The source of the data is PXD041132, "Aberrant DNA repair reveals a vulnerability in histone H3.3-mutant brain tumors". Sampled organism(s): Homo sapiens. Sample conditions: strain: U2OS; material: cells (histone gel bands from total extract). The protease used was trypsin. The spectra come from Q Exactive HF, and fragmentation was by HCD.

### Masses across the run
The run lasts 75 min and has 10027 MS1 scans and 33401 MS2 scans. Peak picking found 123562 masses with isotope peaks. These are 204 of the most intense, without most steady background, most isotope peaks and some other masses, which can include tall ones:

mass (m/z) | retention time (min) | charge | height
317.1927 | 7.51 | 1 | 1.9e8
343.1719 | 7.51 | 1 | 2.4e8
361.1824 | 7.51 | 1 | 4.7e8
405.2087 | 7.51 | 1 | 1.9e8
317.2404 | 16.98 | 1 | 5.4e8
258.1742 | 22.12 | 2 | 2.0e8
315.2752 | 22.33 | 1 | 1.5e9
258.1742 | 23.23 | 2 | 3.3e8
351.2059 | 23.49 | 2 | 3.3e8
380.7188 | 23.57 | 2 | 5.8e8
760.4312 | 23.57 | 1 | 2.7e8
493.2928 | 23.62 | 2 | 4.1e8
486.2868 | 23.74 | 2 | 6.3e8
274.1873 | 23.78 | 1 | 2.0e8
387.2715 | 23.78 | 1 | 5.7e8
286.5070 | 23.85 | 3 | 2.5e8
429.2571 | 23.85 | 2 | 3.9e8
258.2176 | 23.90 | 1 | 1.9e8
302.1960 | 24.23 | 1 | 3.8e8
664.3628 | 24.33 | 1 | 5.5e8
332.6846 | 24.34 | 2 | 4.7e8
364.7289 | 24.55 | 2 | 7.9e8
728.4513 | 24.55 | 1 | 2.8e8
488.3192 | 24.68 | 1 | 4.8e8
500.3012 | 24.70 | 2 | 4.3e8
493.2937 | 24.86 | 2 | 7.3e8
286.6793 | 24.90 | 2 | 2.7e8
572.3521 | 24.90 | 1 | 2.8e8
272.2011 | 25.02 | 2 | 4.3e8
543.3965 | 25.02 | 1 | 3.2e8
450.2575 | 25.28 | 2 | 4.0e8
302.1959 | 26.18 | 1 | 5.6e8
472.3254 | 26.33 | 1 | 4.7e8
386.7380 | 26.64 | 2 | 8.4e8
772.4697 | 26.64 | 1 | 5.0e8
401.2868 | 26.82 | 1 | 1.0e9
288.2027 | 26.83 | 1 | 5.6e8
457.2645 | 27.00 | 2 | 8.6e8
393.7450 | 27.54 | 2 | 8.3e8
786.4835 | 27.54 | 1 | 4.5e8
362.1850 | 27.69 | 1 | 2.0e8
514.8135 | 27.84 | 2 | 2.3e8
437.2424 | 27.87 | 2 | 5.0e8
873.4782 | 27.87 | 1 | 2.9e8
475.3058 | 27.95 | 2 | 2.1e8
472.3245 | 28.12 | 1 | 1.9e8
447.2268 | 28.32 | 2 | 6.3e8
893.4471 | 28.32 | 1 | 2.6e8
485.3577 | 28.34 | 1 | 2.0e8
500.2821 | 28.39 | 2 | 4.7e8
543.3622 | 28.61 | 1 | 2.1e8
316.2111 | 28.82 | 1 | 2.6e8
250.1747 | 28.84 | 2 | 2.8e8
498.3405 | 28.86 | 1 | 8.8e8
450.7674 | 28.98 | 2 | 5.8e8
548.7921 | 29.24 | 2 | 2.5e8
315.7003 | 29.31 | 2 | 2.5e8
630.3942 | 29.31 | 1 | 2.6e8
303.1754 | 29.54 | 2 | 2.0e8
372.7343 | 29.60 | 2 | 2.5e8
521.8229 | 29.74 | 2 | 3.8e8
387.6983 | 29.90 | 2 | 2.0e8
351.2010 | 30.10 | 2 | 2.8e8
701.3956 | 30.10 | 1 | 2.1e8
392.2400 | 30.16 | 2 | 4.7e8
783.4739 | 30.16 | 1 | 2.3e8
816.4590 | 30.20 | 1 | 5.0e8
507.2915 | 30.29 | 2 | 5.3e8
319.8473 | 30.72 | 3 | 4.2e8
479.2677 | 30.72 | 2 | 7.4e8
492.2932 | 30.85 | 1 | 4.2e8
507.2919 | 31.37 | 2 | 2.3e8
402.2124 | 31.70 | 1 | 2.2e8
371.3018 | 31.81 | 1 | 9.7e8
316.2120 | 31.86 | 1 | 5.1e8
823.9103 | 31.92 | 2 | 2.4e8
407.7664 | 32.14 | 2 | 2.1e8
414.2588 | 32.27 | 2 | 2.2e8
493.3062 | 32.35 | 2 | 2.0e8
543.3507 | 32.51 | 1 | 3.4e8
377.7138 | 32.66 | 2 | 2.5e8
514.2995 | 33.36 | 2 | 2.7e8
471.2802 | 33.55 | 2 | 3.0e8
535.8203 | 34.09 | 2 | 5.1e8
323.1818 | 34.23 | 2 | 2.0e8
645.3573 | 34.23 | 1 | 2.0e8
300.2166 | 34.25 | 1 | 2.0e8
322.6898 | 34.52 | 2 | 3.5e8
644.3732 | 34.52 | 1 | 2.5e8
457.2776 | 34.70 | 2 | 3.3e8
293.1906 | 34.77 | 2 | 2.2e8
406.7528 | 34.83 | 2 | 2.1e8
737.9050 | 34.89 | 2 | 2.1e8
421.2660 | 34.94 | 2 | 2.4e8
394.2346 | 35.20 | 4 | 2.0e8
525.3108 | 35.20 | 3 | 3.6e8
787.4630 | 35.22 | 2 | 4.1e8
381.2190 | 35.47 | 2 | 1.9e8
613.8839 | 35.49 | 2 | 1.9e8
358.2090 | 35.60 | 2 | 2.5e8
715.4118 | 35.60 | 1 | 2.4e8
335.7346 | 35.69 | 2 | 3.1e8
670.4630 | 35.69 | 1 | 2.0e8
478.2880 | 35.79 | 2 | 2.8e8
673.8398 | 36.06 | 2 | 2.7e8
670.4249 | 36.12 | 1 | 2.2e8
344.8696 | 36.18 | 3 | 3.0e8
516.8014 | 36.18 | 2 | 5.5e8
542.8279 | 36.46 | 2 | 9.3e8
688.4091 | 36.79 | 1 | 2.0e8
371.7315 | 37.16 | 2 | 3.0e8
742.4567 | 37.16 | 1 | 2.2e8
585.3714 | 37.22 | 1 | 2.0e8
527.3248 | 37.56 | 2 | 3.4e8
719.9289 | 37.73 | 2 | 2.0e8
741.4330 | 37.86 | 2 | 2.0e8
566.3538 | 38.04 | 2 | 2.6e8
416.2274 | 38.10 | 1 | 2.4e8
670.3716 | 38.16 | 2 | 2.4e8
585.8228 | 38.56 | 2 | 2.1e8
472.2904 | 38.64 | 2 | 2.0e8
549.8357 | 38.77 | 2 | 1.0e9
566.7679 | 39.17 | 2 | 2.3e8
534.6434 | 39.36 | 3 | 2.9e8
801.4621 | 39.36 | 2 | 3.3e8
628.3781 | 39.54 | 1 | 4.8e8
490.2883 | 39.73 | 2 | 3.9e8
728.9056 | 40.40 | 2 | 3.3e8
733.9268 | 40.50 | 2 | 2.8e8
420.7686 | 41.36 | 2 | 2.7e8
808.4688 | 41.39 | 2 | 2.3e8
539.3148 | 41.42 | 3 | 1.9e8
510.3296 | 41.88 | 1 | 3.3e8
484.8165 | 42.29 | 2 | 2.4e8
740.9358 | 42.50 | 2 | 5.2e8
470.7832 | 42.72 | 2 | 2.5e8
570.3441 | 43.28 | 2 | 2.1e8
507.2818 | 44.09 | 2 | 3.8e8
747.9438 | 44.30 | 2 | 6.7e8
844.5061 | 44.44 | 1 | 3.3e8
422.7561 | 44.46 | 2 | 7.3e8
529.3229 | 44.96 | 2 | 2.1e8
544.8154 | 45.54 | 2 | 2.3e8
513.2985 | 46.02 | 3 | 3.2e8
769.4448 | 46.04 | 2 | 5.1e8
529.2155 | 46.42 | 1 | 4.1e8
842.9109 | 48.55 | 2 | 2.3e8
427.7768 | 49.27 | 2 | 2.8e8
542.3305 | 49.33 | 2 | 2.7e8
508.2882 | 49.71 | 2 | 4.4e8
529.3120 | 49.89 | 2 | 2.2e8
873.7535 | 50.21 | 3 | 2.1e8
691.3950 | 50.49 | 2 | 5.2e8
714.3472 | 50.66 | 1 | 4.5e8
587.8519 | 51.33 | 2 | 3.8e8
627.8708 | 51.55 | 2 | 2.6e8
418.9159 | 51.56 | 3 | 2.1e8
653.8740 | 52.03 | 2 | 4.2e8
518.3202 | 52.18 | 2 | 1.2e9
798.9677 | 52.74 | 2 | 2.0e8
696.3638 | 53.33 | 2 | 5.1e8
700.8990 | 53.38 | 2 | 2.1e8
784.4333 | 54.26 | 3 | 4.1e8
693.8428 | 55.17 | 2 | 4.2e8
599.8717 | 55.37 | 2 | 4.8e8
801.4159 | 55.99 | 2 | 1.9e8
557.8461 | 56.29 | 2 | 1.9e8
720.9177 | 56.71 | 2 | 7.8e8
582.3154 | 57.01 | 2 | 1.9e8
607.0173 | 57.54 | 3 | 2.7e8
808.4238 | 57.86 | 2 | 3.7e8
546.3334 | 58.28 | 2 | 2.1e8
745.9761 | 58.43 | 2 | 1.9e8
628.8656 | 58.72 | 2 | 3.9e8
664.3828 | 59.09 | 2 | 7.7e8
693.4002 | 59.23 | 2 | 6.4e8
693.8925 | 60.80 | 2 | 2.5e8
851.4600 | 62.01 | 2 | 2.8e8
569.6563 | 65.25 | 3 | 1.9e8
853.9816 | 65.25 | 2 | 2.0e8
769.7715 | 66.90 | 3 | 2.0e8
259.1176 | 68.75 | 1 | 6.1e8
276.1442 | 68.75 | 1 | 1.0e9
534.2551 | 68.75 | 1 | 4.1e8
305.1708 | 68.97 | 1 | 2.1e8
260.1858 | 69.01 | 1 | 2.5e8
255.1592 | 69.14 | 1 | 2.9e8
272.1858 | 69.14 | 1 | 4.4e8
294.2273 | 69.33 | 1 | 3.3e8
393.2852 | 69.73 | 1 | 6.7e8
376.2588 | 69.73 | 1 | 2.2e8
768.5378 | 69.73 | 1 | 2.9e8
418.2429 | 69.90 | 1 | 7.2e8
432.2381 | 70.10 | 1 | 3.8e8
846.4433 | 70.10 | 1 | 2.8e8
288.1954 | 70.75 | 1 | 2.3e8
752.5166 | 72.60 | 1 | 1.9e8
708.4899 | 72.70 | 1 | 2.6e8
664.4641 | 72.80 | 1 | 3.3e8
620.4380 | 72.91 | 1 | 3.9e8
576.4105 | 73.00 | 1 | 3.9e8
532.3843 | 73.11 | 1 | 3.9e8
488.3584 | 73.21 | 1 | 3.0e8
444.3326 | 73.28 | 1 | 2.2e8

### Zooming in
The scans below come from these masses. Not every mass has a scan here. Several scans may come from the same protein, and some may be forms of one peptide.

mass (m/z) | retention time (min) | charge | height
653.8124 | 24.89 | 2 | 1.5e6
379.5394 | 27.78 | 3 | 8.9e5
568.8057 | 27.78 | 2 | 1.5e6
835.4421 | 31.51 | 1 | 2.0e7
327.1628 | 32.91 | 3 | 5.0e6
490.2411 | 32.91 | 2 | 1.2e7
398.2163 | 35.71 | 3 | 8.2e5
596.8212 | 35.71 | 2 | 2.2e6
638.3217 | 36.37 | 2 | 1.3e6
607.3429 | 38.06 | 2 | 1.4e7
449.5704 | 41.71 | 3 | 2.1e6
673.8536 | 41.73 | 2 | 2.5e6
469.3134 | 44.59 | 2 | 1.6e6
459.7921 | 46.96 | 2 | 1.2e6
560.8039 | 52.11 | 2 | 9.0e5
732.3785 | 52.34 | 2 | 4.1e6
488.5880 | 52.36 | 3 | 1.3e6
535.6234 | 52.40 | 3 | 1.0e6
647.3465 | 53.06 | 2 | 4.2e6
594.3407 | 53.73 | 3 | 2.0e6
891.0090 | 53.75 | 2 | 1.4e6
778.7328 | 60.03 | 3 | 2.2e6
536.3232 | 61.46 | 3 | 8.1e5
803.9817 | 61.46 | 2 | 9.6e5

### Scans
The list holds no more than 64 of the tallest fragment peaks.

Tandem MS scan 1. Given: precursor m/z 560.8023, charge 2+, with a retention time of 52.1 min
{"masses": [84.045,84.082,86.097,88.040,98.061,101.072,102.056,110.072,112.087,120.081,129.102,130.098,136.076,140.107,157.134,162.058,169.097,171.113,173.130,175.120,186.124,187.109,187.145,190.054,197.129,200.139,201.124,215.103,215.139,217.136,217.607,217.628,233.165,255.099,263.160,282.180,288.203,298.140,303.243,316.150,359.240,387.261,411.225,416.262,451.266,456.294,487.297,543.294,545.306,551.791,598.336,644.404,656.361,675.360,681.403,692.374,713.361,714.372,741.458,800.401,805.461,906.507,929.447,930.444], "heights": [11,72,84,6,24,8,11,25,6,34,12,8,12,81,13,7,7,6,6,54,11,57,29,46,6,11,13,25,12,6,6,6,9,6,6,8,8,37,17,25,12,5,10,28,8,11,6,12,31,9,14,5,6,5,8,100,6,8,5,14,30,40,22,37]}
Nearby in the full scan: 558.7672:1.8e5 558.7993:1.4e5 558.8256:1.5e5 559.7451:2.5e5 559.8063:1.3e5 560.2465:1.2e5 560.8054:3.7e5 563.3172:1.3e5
ID: DVTLFEGK(prop)R (0.90)
Protein: Queuosine 5'-phosphate N-glycosylase/hydrolase (QNG1, Q5T6V5)
Assignments:
84.045	imm(E-H2O)
86.097	imm(L/I)
88.040	a1
102.056	imm(E)
112.087	imm(R-NH3)
120.081	imm(F)
173.130	int. VT-CO
175.120	y1
187.109	a2
187.145	int. TL-CO
197.129	int. TL-H2O
201.124	int. VT
215.103	b2
215.139	int. TL
298.140	b3-H2O
316.150	b3
359.240	y2
411.225	b4-H2O
416.262	y3
545.306	y4
692.374	y5
805.461	y6
906.507	y7

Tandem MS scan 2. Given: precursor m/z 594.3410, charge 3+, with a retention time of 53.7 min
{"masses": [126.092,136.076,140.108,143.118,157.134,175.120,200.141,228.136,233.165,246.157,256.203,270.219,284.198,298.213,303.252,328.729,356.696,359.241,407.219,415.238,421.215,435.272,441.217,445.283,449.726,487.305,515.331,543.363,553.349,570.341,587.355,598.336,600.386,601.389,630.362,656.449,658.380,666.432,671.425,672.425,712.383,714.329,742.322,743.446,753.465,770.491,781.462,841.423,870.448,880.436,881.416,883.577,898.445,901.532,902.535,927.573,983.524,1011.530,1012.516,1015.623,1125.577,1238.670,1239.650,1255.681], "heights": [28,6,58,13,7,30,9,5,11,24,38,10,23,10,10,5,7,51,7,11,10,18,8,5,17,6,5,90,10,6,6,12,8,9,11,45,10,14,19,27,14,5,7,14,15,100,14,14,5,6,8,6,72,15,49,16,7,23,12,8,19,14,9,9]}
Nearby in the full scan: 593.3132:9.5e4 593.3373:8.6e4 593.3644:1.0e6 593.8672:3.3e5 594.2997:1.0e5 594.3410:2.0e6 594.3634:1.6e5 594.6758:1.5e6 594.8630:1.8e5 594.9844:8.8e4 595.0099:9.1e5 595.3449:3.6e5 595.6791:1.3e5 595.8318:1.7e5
ID: K(prop)LHYNEGLNIK(prop)LAR (0.90)
Protein: Protein phosphatase inhibitor 2 family member B (PPP1R2B, Q6NXS1) (or a close relative)
Assignments:
136.076	imm(Y)
157.134	a1
175.120	y1
200.141	int. LN-CO
228.136	int. LN
246.157	y2
270.219	a2
298.213	b2
328.729	y5++
356.696	b5++
359.241	y3
421.215	b6++
435.272	b3
441.217	b7-NH3++
449.726	b7++
543.363	y4
570.341	a4
598.336	b4
656.449	y5
712.383	b5
753.465	y6-NH3
770.491	y6
841.423	b6
870.448	a7
880.436	b7-H2O
881.416	b7-NH3
883.577	y7
898.445	b7
1011.530	b8
1125.577	b9

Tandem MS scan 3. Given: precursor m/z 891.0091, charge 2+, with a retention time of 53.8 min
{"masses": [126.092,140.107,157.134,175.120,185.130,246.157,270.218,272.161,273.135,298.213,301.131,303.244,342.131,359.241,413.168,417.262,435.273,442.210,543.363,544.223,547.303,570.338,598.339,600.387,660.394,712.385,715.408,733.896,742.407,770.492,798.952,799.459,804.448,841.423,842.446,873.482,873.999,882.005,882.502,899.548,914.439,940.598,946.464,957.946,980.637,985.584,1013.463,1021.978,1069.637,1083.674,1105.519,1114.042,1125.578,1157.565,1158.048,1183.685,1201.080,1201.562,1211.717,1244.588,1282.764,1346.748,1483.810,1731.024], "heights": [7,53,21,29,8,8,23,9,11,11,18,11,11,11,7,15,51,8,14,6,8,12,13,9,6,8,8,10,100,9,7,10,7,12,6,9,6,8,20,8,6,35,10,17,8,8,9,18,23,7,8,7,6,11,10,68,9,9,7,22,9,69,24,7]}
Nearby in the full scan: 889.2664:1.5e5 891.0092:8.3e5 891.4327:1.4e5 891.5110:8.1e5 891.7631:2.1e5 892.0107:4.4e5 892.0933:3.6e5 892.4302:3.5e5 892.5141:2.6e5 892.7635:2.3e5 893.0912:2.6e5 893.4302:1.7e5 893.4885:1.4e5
The same neutral mass as scan 2, at another charge and at about the same time. The peaks in common include scan 2's b5, b6, b9, y1, y2, y3, y4 and y6.
ID: K(prop)LHYNEGLNIK(prop)LAR (0.80); alternatively (prop)-KLHYNEGLNIK(prop)LAR (0.10)
Localization is not certain.
Protein: Protein phosphatase inhibitor 2 family member B (PPP1R2B, Q6NXS1) (or a close relative)
Assignments for the leading candidate:
157.134	a1
175.120	y1
185.130	int. LA
246.157	y2
270.218	a2
273.135	int. HY-CO
298.213	b2
301.131	int. HY
359.241	y3
417.262	b3-H2O
435.273	b3
543.363	y4
570.338	a4
598.339	b4
712.385	b5
733.896	y12-NH3++
742.407	y12++
770.492	y6
798.952	y13++
799.459	y13++ 13C
841.423	b6
882.005	parent-H2O++
882.502	parent-NH3++
940.598	y8
1069.637	y9
1125.578	b9
1183.685	y10
1346.748	y11
1483.810	y12

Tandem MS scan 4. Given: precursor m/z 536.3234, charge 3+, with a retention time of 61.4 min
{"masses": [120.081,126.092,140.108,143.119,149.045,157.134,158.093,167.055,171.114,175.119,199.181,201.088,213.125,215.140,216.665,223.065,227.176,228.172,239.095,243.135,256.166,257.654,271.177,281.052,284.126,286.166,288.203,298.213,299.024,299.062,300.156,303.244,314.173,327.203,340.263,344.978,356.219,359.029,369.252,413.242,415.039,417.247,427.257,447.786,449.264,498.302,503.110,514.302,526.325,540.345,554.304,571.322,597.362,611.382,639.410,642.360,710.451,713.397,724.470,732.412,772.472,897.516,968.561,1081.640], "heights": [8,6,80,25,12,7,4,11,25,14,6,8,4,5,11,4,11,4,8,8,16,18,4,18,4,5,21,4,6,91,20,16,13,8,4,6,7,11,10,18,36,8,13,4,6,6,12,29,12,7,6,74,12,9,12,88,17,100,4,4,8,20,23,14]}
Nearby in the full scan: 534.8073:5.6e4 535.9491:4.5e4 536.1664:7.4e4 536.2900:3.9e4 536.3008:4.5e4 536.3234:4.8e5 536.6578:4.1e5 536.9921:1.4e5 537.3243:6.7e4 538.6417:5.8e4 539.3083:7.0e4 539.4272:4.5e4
ID: VAELLLAK(prop)AAGPELR (0.90)
Protein: Queuosine 5'-phosphate N-glycosylase/hydrolase (QNG1, Q5T6V5)
Assignments:
143.119	a2
158.093	y1-NH3
171.114	b2
175.119	y1
199.181	int. LL-CO
201.088	int. AE
215.140	int. EL-CO
227.176	int. LL
228.172	int. AK(prop)-CO
243.135	int. EL
256.166	int. AK(prop)
257.654	y4++
271.177	y2-NH3
284.126	int. GPE
286.166	y5++
288.203	y2
298.213	int. LLA
300.156	b3
314.173	int. AEL
327.203	int. AK(prop)A
340.263	int. LLL
356.219	int. ELL
369.252	int. LAK(prop)
413.242	b4
417.247	y3
427.257	int. AELL
447.786	b8++
449.264	y8++
514.302	y4
526.325	b5
571.322	y5
639.410	b6
642.360	y6
710.451	b7
713.397	y7
897.516	y8
968.561	y9
1081.640	y10

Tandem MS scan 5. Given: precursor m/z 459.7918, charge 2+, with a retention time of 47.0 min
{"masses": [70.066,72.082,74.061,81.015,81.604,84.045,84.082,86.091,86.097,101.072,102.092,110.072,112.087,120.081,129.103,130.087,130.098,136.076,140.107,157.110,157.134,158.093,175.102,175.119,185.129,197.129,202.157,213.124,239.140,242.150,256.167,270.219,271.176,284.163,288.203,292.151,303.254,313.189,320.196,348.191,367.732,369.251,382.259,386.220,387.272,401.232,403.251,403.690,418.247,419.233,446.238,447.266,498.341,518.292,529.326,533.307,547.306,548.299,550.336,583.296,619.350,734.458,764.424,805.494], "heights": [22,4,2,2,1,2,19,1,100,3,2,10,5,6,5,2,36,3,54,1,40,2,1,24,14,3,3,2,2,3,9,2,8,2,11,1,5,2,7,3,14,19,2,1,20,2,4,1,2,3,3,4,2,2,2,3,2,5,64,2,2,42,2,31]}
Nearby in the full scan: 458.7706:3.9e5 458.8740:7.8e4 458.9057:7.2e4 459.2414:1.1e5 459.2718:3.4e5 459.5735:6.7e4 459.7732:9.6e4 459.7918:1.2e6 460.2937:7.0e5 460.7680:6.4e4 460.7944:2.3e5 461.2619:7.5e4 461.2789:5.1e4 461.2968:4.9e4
ID: LAK(prop)YVIR (0.90)
Protein: General transcription factor IIE subunit 1 (GTF2E1, P29083)
Assignments:
72.082	imm(V)
86.097	imm(L/I)
112.087	imm(R-NH3)
136.076	imm(Y)
157.110	y1-H2O
157.134	a2
158.093	y1-NH3
175.119	y1
185.129	b2
256.167	int. AK(prop)
271.176	y2-NH3
288.203	y2
320.196	int. K(prop)Y-CO
348.191	int. K(prop)Y
367.732	y5++
369.251	b3
387.272	y3
403.251	y6++
419.233	int. AK(prop)Y
533.307	y4-NH3
550.336	y4
734.458	y5
805.494	y6

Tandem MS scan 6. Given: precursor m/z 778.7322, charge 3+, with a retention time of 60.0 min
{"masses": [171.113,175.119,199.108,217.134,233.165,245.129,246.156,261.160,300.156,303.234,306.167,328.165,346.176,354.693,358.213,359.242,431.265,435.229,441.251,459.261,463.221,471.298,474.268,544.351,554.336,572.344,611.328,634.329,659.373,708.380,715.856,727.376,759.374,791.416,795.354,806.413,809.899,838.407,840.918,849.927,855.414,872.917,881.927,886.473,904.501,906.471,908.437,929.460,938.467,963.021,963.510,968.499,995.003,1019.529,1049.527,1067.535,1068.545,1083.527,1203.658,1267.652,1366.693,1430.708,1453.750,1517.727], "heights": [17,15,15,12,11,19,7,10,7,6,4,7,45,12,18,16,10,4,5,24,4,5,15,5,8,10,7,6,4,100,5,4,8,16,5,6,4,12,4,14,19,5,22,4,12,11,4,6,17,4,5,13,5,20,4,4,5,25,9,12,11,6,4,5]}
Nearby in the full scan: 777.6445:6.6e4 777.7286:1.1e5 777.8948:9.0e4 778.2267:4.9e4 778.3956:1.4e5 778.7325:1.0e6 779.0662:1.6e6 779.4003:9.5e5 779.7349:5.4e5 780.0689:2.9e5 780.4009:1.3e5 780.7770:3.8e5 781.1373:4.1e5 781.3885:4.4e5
ID: TPFLLSGTSYK(prop)DLM(ox)PHDLAR (0.90)
Protein: Trifunctional enzyme subunit beta, mitochondrial (HADHB, P55084)
Assignments:
171.113	a2
175.119	y1
199.108	b2
217.134	int. PF-CO
233.165	int. FL-CO
245.129	int. PF
246.156	y2
261.160	int. FL
300.156	int. K(prop)D
306.167	y5++
328.165	b3-H2O
346.176	b3
354.693	y6++
358.213	int. PFL
359.242	y3
431.265	a4
441.251	b4-H2O
459.261	b4
463.221	int. YK(prop)D
471.298	int. PFLL
474.268	y4
544.351	a5
554.336	b5-H2O
572.344	b5
611.328	y5
634.329	y10++
659.373	b6
708.380	y6
715.856	y11++
727.376	y12-CH4SO++
759.374	y12++
791.416	y7-CH4SO
806.413	y14-CH4SO++
809.899	y13++
838.407	y14++
849.927	y15-CH4SO++
855.414	y7
872.917	y15-H2O++
881.927	y15++
886.473	b9-H2O
904.501	y8-CH4SO
906.471	y16-CH4SO++
929.460	y16-H2O++
938.467	y16++
968.499	y8
995.003	y17++
1019.529	y9-CH4SO
1049.527	b10-H2O
1067.535	b10
1068.545	y18++
1083.527	y9
1267.652	y10
1366.693	b12
1430.708	y11
1453.750	y12-CH4SO

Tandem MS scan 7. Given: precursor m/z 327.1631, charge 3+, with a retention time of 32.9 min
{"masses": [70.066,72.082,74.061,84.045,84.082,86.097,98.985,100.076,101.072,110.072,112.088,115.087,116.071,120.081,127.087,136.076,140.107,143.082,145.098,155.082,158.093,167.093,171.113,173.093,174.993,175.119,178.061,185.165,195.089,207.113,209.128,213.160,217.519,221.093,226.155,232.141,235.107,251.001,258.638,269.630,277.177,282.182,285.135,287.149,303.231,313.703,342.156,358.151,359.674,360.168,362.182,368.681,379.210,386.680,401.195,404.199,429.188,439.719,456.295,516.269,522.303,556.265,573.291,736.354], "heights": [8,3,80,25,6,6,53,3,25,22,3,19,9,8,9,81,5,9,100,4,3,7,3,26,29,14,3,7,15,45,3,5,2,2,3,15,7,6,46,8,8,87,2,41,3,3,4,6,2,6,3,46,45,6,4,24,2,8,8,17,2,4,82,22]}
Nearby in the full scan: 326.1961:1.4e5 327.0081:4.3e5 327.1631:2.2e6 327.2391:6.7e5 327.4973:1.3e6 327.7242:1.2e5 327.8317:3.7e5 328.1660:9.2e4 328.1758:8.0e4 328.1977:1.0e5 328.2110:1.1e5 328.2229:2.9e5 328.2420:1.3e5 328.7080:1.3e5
ID: TAAYGHFGR (0.99)
Protein: S-adenosylmethionine synthase isoform type-2 (MAT2A, P31153)
Assignments:
74.061	a1
110.072	imm(H)
112.088	imm(R-NH3)
115.087	int. AA-CO
120.081	imm(F)
136.076	imm(Y)
143.082	int. AA
145.098	a2
155.082	b2-H2O
158.093	y1-NH3
167.093	int. GH-CO
173.093	b2
175.119	y1
195.089	int. GH
207.113	int. AY-CO
221.093	int. YG
232.141	y2
235.107	int. AY
258.638	y4++
285.135	int. HF
287.149	y5++
342.156	int. GHF
358.151	int. YGH
360.168	y6-NH3++
362.182	y3-NH3
368.681	y6++
379.210	y3
404.199	y7++
429.188	int. AYGH
439.719	y8++
516.269	y4
556.265	y5-NH3
573.291	y5
736.354	y6

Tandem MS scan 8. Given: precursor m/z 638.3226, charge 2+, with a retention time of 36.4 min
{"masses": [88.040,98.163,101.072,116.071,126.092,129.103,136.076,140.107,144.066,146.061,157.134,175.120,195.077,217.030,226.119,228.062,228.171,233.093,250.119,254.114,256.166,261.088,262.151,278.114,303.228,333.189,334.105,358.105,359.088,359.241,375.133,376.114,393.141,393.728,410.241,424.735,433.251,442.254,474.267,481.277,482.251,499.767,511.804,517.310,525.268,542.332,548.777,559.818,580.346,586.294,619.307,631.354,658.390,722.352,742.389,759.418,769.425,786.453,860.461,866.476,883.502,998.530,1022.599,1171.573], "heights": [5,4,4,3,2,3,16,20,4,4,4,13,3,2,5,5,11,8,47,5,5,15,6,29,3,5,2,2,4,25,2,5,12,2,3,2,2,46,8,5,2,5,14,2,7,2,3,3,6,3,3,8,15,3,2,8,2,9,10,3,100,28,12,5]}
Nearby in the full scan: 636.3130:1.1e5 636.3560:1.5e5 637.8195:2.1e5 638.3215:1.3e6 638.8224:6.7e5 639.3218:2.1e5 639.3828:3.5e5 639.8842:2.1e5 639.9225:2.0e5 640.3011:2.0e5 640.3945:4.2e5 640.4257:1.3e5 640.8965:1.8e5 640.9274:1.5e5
ID: NYDPQK(prop)DK(prop)R (0.90)
Protein: Large ribosomal subunit protein uL1 (RPL10A, P62906)
Assignments:
88.040	imm(D)
101.072	imm(Q)
136.076	imm(Y)
175.120	y1
226.119	int. PQ
250.119	a2
261.088	b2-NH3
278.114	b2
359.241	y2
375.133	b3-H2O
376.114	b3-NH3
393.141	b3
393.728	y5++
410.241	int. PQK(prop)
433.251	y6-H2O++
442.254	y6++
474.267	y3
499.767	y7++
525.268	int. DPQK(prop)
658.390	y4
769.425	y5-NH3
786.453	y5
866.476	y6-NH3
883.502	y6
998.530	y7

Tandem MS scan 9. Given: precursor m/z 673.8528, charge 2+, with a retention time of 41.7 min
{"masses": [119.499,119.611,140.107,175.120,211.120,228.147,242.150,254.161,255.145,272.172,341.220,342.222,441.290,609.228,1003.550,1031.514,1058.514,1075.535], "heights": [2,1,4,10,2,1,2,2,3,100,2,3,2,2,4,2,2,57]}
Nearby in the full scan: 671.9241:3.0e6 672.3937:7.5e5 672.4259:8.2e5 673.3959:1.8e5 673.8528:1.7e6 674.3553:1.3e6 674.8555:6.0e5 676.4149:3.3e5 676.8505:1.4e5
ID: ARHFFTVTDPR (0.90)
Protein: Sideroflexin-3 (SFXN3, Q9BWM7)
Assignments:
175.120	y1
211.120	b2-NH3
228.147	b2
254.161	y2-H2O
255.145	y2-NH3
272.172	y2
1058.514	b9-NH3
1075.535	b9

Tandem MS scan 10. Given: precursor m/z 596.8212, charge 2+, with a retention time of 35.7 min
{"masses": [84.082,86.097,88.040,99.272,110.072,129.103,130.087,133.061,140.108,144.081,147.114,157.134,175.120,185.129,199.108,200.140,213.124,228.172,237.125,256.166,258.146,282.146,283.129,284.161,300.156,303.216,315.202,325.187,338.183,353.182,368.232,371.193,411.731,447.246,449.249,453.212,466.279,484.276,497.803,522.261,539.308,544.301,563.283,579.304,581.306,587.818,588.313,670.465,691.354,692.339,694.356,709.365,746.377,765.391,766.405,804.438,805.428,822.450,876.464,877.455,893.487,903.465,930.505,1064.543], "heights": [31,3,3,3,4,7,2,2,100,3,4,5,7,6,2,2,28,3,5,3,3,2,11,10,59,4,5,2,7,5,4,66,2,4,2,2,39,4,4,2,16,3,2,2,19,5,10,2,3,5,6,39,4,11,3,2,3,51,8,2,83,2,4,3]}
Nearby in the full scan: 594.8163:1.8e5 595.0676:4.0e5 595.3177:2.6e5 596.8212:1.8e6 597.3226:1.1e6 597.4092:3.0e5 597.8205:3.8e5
ID: DK(prop)ALQDYRK (0.90)
Protein: 26S proteasome regulatory subunit 10B (PSMC6, P62333)
Assignments:
84.082	imm(K-NH3)
86.097	imm(L/I)
88.040	a1
129.103	y1-H2O
130.087	y1-NH3
147.114	y1
157.134	int. AL-CO
185.129	int. AL
228.172	int. K(prop)A-CO
256.166	int. K(prop)A
282.146	b2-H2O
283.129	b2-NH3
300.156	b2
303.216	y2
353.182	b3-H2O
371.193	b3
411.731	y6++
447.246	y7++
449.249	y3-NH3
466.279	y3
484.276	b4
539.308	y8++
581.306	y4
587.818	parent-H2O++
588.313	parent-NH3++
691.354	y5-H2O
692.339	y5-NH3
709.365	y5
804.438	y6-H2O
805.428	y6-NH3
822.450	y6
876.464	y7-NH3
893.487	y7

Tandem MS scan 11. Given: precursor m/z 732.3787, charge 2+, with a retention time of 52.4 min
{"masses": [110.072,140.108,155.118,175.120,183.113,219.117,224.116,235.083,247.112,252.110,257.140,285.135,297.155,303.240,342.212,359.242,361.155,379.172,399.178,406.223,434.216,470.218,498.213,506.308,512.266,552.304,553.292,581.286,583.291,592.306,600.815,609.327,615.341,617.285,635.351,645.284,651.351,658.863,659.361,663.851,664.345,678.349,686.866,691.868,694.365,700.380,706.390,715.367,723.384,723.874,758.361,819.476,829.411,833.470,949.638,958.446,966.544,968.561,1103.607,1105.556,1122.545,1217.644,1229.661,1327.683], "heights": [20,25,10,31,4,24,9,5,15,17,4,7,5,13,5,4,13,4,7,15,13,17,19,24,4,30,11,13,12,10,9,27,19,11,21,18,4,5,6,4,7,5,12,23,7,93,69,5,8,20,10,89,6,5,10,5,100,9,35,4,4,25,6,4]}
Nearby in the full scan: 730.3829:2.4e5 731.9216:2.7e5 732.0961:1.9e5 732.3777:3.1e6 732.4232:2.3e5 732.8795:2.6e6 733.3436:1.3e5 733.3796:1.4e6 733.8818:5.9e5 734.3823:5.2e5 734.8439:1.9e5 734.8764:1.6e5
ID: M(ox)VNHFIAEFK(prop)R (0.90)
Protein: Heat shock cognate 71 kDa protein (HSPA8, P11142)
Assignments:
110.072	imm(H)
175.120	y1
183.113	b2-CH4SO
219.117	a2
224.116	int. NH-CO
247.112	b2
252.110	int. NH
257.140	int. HF-CO
285.135	int. HF
297.155	b3-CH4SO
342.212	y2-NH3
359.242	y2
361.155	b3
399.178	int. NHF
434.216	b4-CH4SO
470.218	a4
498.213	b4
506.308	y3
512.266	int. NHFI
552.304	y8++
581.286	b5-CH4SO
600.815	y9-NH3++
609.327	y9++
617.285	a5
635.351	y4
645.284	b5
658.863	y10++
659.361	y10++ 13C
694.365	b6-CH4SO
700.380	parent-CH4SO++
706.390	y5
723.874	parent-NH3++
758.361	b6
819.476	y6
829.411	b7
958.446	b8
966.544	y7
1103.607	y8
1217.644	y9

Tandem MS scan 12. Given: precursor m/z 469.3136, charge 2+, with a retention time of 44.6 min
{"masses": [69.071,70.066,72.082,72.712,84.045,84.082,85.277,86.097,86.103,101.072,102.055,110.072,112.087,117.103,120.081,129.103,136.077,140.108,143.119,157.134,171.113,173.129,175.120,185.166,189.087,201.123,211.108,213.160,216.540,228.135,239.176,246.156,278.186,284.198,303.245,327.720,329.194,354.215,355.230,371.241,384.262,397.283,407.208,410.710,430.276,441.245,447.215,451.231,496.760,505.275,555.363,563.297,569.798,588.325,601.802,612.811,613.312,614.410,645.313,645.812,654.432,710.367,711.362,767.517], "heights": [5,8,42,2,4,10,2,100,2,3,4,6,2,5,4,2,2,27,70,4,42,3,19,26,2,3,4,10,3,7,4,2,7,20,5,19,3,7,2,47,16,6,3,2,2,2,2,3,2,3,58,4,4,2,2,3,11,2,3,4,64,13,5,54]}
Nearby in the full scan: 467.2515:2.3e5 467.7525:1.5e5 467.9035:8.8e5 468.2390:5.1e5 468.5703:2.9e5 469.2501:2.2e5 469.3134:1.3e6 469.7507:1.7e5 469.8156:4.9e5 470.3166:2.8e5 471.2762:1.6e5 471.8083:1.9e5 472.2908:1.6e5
ID: AVIVK(prop)PVR (0.90)
Protein: Transcription factor AP-4 (TFAP4, Q01664)
Assignments:
70.066	imm(P)
72.082	imm(V)
86.097	imm(L/I)
112.087	imm(R-NH3)
143.119	a2
171.113	b2
175.120	y1
185.166	int. VI-CO
213.160	int. VI
278.186	y4++
284.198	b3
327.720	y5++
354.215	y3-NH3
371.241	y3
384.262	y6++
397.283	int. IVK(prop)
555.363	y4
654.432	y5
767.517	y6

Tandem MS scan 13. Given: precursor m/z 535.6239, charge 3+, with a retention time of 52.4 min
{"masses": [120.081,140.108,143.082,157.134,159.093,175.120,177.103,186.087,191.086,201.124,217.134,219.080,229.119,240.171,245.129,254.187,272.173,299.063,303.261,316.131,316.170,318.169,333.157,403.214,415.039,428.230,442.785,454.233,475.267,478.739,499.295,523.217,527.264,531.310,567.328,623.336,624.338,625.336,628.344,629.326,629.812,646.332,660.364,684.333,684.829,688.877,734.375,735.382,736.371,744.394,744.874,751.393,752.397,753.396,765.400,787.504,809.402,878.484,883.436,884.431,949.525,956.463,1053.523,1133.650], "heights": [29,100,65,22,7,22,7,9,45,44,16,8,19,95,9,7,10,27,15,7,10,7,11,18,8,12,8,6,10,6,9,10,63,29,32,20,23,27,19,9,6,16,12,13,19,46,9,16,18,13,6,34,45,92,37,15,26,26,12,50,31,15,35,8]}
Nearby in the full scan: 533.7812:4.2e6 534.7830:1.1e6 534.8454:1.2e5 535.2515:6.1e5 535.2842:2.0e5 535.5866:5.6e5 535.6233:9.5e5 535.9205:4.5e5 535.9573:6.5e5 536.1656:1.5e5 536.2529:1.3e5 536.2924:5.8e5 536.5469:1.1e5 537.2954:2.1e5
ID: VEGWK(prop)ALHELNPR (0.90)
Protein: Queuosine 5'-phosphate N-glycosylase/hydrolase (QNG1, Q5T6V5)
Assignments:
159.093	imm(W)
175.120	y1
201.124	a2
229.119	b2
272.173	y2
428.230	int. GWK(prop)
454.233	int. ELNP
475.267	y8++
499.295	y4
567.328	y9++
628.344	y5
660.364	y10++
688.877	y11++
744.394	y12-H2O++
744.874	y12-NH3++
753.396	y12++
765.400	y6
878.484	y7
949.525	y8
1133.650	y9

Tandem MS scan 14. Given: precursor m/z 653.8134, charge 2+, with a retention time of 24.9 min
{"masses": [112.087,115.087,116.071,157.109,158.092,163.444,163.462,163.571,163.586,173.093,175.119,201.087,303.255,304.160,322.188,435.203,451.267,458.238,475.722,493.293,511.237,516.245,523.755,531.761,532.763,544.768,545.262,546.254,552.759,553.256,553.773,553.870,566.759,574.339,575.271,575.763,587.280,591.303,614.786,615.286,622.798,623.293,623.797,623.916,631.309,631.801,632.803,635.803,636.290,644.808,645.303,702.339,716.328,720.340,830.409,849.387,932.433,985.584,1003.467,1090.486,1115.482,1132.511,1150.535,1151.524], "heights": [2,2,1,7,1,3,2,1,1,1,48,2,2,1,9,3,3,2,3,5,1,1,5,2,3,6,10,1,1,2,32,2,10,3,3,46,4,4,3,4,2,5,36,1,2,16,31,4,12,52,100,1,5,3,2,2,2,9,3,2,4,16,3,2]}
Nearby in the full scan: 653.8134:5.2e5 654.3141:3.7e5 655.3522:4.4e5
ID: AETREERMER (0.99)
Protein: U1 small nuclear ribonucleoprotein 70 kDa (SNRNP70, P08621)
Assignments:
112.087	imm(R-NH3)
157.109	y1-H2O
158.092	y1-NH3
173.093	a2
175.119	y1
201.087	b2
304.160	y2
435.203	y3
458.238	b4
516.245	int. ETRE
544.768	y8-H2O++
545.262	y8-NH3++
553.773	y8++
566.759	b9++
587.280	b5
591.303	y4
644.808	parent-H2O++
645.303	parent-NH3++
702.339	y5-H2O
716.328	b6
720.340	y5
849.387	y6
1003.467	b8
1115.482	b9-NH3
1132.511	b9

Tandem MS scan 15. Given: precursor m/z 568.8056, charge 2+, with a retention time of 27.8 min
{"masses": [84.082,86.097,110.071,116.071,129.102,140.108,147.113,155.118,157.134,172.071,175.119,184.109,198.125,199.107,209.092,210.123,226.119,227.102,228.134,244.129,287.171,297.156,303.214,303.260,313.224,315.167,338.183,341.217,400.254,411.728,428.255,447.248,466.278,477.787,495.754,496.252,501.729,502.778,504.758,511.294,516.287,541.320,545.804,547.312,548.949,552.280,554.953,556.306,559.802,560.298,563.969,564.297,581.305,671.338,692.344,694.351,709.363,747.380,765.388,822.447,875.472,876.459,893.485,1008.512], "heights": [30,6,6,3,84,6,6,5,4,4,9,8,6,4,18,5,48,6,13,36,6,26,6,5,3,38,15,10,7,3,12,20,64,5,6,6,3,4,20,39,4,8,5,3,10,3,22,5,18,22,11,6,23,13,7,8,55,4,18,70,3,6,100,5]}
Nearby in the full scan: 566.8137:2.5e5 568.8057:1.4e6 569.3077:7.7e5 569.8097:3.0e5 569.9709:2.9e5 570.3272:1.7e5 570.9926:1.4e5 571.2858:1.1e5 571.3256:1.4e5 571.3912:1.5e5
Compared with scan 10, this peptide measures about 56.03 Da lighter. Recurring here: scan 10's y2, y3, y4, y5, y6, y6++, y7 and y7++. Shifted by that mass, divided by the ion's charge: scan 10's b2 to 244.129, b3 to 315.167, b4 to 428.255, y8++ to 511.294.
ID: DKALQDYRK (0.99)
Protein: 26S proteasome regulatory subunit 10B (PSMC6, P62333)
Assignments:
84.082	imm(K-NH3)
86.097	imm(L/I)
129.102	y1-H2O
147.113	y1
226.119	b2-H2O
227.102	b2-NH3
244.129	b2
287.171	a3
297.156	b3-H2O
303.214	y2
313.224	int. KAL
315.167	b3
400.254	a4
411.728	y6++
428.255	b4
447.248	y7++
466.278	y3
495.754	b8++
496.252	b8++ 13C
502.778	y8-NH3++
511.294	y8++
556.306	b5
559.802	parent-H2O++
560.298	parent-NH3++
581.305	y4
671.338	b6
692.344	y5-NH3
709.363	y5
822.447	y6
875.472	y7-H2O
876.459	y7-NH3
893.485	y7

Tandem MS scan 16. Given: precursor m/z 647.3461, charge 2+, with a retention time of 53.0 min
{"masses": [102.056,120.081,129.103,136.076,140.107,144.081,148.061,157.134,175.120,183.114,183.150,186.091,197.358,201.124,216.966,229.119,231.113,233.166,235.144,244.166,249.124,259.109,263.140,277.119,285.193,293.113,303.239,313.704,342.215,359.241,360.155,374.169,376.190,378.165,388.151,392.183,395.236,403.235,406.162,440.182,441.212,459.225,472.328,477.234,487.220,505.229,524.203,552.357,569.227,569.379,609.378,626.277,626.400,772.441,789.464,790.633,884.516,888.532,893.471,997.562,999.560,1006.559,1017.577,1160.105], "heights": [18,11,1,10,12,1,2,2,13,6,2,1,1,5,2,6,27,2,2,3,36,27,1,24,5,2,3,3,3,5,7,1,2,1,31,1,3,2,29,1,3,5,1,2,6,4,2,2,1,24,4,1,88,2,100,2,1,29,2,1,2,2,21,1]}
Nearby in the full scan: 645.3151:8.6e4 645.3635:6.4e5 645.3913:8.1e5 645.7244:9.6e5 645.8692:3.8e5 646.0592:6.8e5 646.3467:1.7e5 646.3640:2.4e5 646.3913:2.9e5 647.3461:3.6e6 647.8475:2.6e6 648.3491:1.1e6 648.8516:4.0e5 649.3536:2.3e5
ID: EFEVYGPIK(prop)R (0.90)
Protein: U1 small nuclear ribonucleoprotein 70 kDa (SNRNP70, P08621)
Assignments:
102.056	a1
120.081	imm(F)
136.076	imm(Y)
175.120	y1
201.124	int. EV-CO
229.119	int. EV
235.144	int. VY-CO
249.124	a2
259.109	b2-H2O
263.140	int. VY
277.119	b2
313.704	y5++
342.215	y2-NH3
359.241	y2
376.190	int. FEV
378.165	a3
388.151	b3-H2O
392.183	int. EVY
395.236	y6++
406.162	b3
472.328	y3
477.234	a4
487.220	b4-H2O
505.229	b4
552.357	y4-NH3
569.379	y4
609.378	y5-NH3
626.400	y5
772.441	y6-NH3
789.464	y6
888.532	y7
999.560	y8-H2O
1017.577	y8

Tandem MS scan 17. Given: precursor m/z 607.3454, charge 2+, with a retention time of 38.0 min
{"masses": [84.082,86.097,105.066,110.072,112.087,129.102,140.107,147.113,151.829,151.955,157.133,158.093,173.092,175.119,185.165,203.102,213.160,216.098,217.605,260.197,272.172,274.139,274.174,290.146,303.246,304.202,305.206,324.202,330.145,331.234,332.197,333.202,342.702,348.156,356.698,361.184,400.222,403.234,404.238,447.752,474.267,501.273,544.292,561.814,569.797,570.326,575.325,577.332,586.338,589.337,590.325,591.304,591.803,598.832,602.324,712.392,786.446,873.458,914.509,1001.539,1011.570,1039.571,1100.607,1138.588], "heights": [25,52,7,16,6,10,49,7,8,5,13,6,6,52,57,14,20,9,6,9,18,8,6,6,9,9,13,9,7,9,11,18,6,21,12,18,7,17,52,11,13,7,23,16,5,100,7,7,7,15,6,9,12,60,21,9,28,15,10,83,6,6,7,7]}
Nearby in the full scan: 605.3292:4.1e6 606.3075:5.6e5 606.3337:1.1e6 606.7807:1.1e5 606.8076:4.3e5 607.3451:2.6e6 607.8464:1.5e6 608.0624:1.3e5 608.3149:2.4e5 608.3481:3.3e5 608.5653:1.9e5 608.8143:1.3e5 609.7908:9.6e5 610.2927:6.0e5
ID: IVSQK(prop)QIADR (0.90)
Protein: Ras-related protein Rab-11B (RAB11B, Q15907)
Assignments:
86.097	imm(L/I)
112.087	imm(R-NH3)
158.093	y1-NH3
175.119	y1
185.165	a2
213.160	b2
290.146	y2
361.184	y3
400.222	int. SQK(prop)
474.267	y4
501.273	y8++
598.832	parent-NH3++
602.324	y5
786.446	y6
914.509	y7
1001.539	y8
1039.571	b9
1100.607	y9

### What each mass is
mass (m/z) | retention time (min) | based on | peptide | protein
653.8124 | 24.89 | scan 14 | AETREERMER | SNRNP70
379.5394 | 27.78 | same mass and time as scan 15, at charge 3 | DKALQDYRK | PSMC6
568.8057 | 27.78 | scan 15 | DKALQDYRK | PSMC6
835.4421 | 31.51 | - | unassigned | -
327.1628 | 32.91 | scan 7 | TAAYGHFGR | MAT2A
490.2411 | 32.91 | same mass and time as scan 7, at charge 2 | TAAYGHFGR | MAT2A
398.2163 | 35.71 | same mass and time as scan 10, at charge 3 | DK(prop)ALQDYRK | PSMC6
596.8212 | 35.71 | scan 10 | DK(prop)ALQDYRK | PSMC6
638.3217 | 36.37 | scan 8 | NYDPQK(prop)DK(prop)R | RPL10A
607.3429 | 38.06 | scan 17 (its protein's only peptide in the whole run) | IVSQK(prop)QIADR | RAB11B (rests on one peptide)
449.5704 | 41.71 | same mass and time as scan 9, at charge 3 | ARHFFTVTDPR | SFXN3
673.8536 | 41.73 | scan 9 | ARHFFTVTDPR | SFXN3
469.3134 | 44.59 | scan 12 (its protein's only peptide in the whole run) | AVIVK(prop)PVR | TFAP4 (rests on one peptide)
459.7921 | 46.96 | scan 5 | LAK(prop)YVIR | GTF2E1
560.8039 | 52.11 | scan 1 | DVTLFEGK(prop)R | QNG1
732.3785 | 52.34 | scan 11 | M(ox)VNHFIAEFK(prop)R | HSPA8
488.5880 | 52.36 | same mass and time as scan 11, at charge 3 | M(ox)VNHFIAEFK(prop)R | HSPA8
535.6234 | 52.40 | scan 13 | VEGWK(prop)ALHELNPR | QNG1
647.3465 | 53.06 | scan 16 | EFEVYGPIK(prop)R | SNRNP70
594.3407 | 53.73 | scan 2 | K(prop)LHYNEGLNIK(prop)LAR | PPP1R2B (or a close relative)
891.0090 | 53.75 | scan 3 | K(prop)LHYNEGLNIK(prop)LAR (site uncertain) | PPP1R2B (or a close relative)
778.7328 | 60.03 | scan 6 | TPFLLSGTSYK(prop)DLM(ox)PHDLAR | HADHB
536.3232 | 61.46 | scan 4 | VAELLLAK(prop)AAGPELR | QNG1
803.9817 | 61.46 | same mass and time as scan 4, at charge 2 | VAELLLAK(prop)AAGPELR | QNG1

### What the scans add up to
- Scans 1, 4 and 13: 3 peptides of Queuosine 5'-phosphate N-glycosylase/hydrolase (QNG1, Q5T6V5). These scans cover residues 31-58 and 194-202 of its 341 residues.
- Scans 14 and 16: 2 peptides of U1 small nuclear ribonucleoprotein 70 kDa (SNRNP70, P08621). These scans cover residues 60-69 and 122-131 of its 437 residues.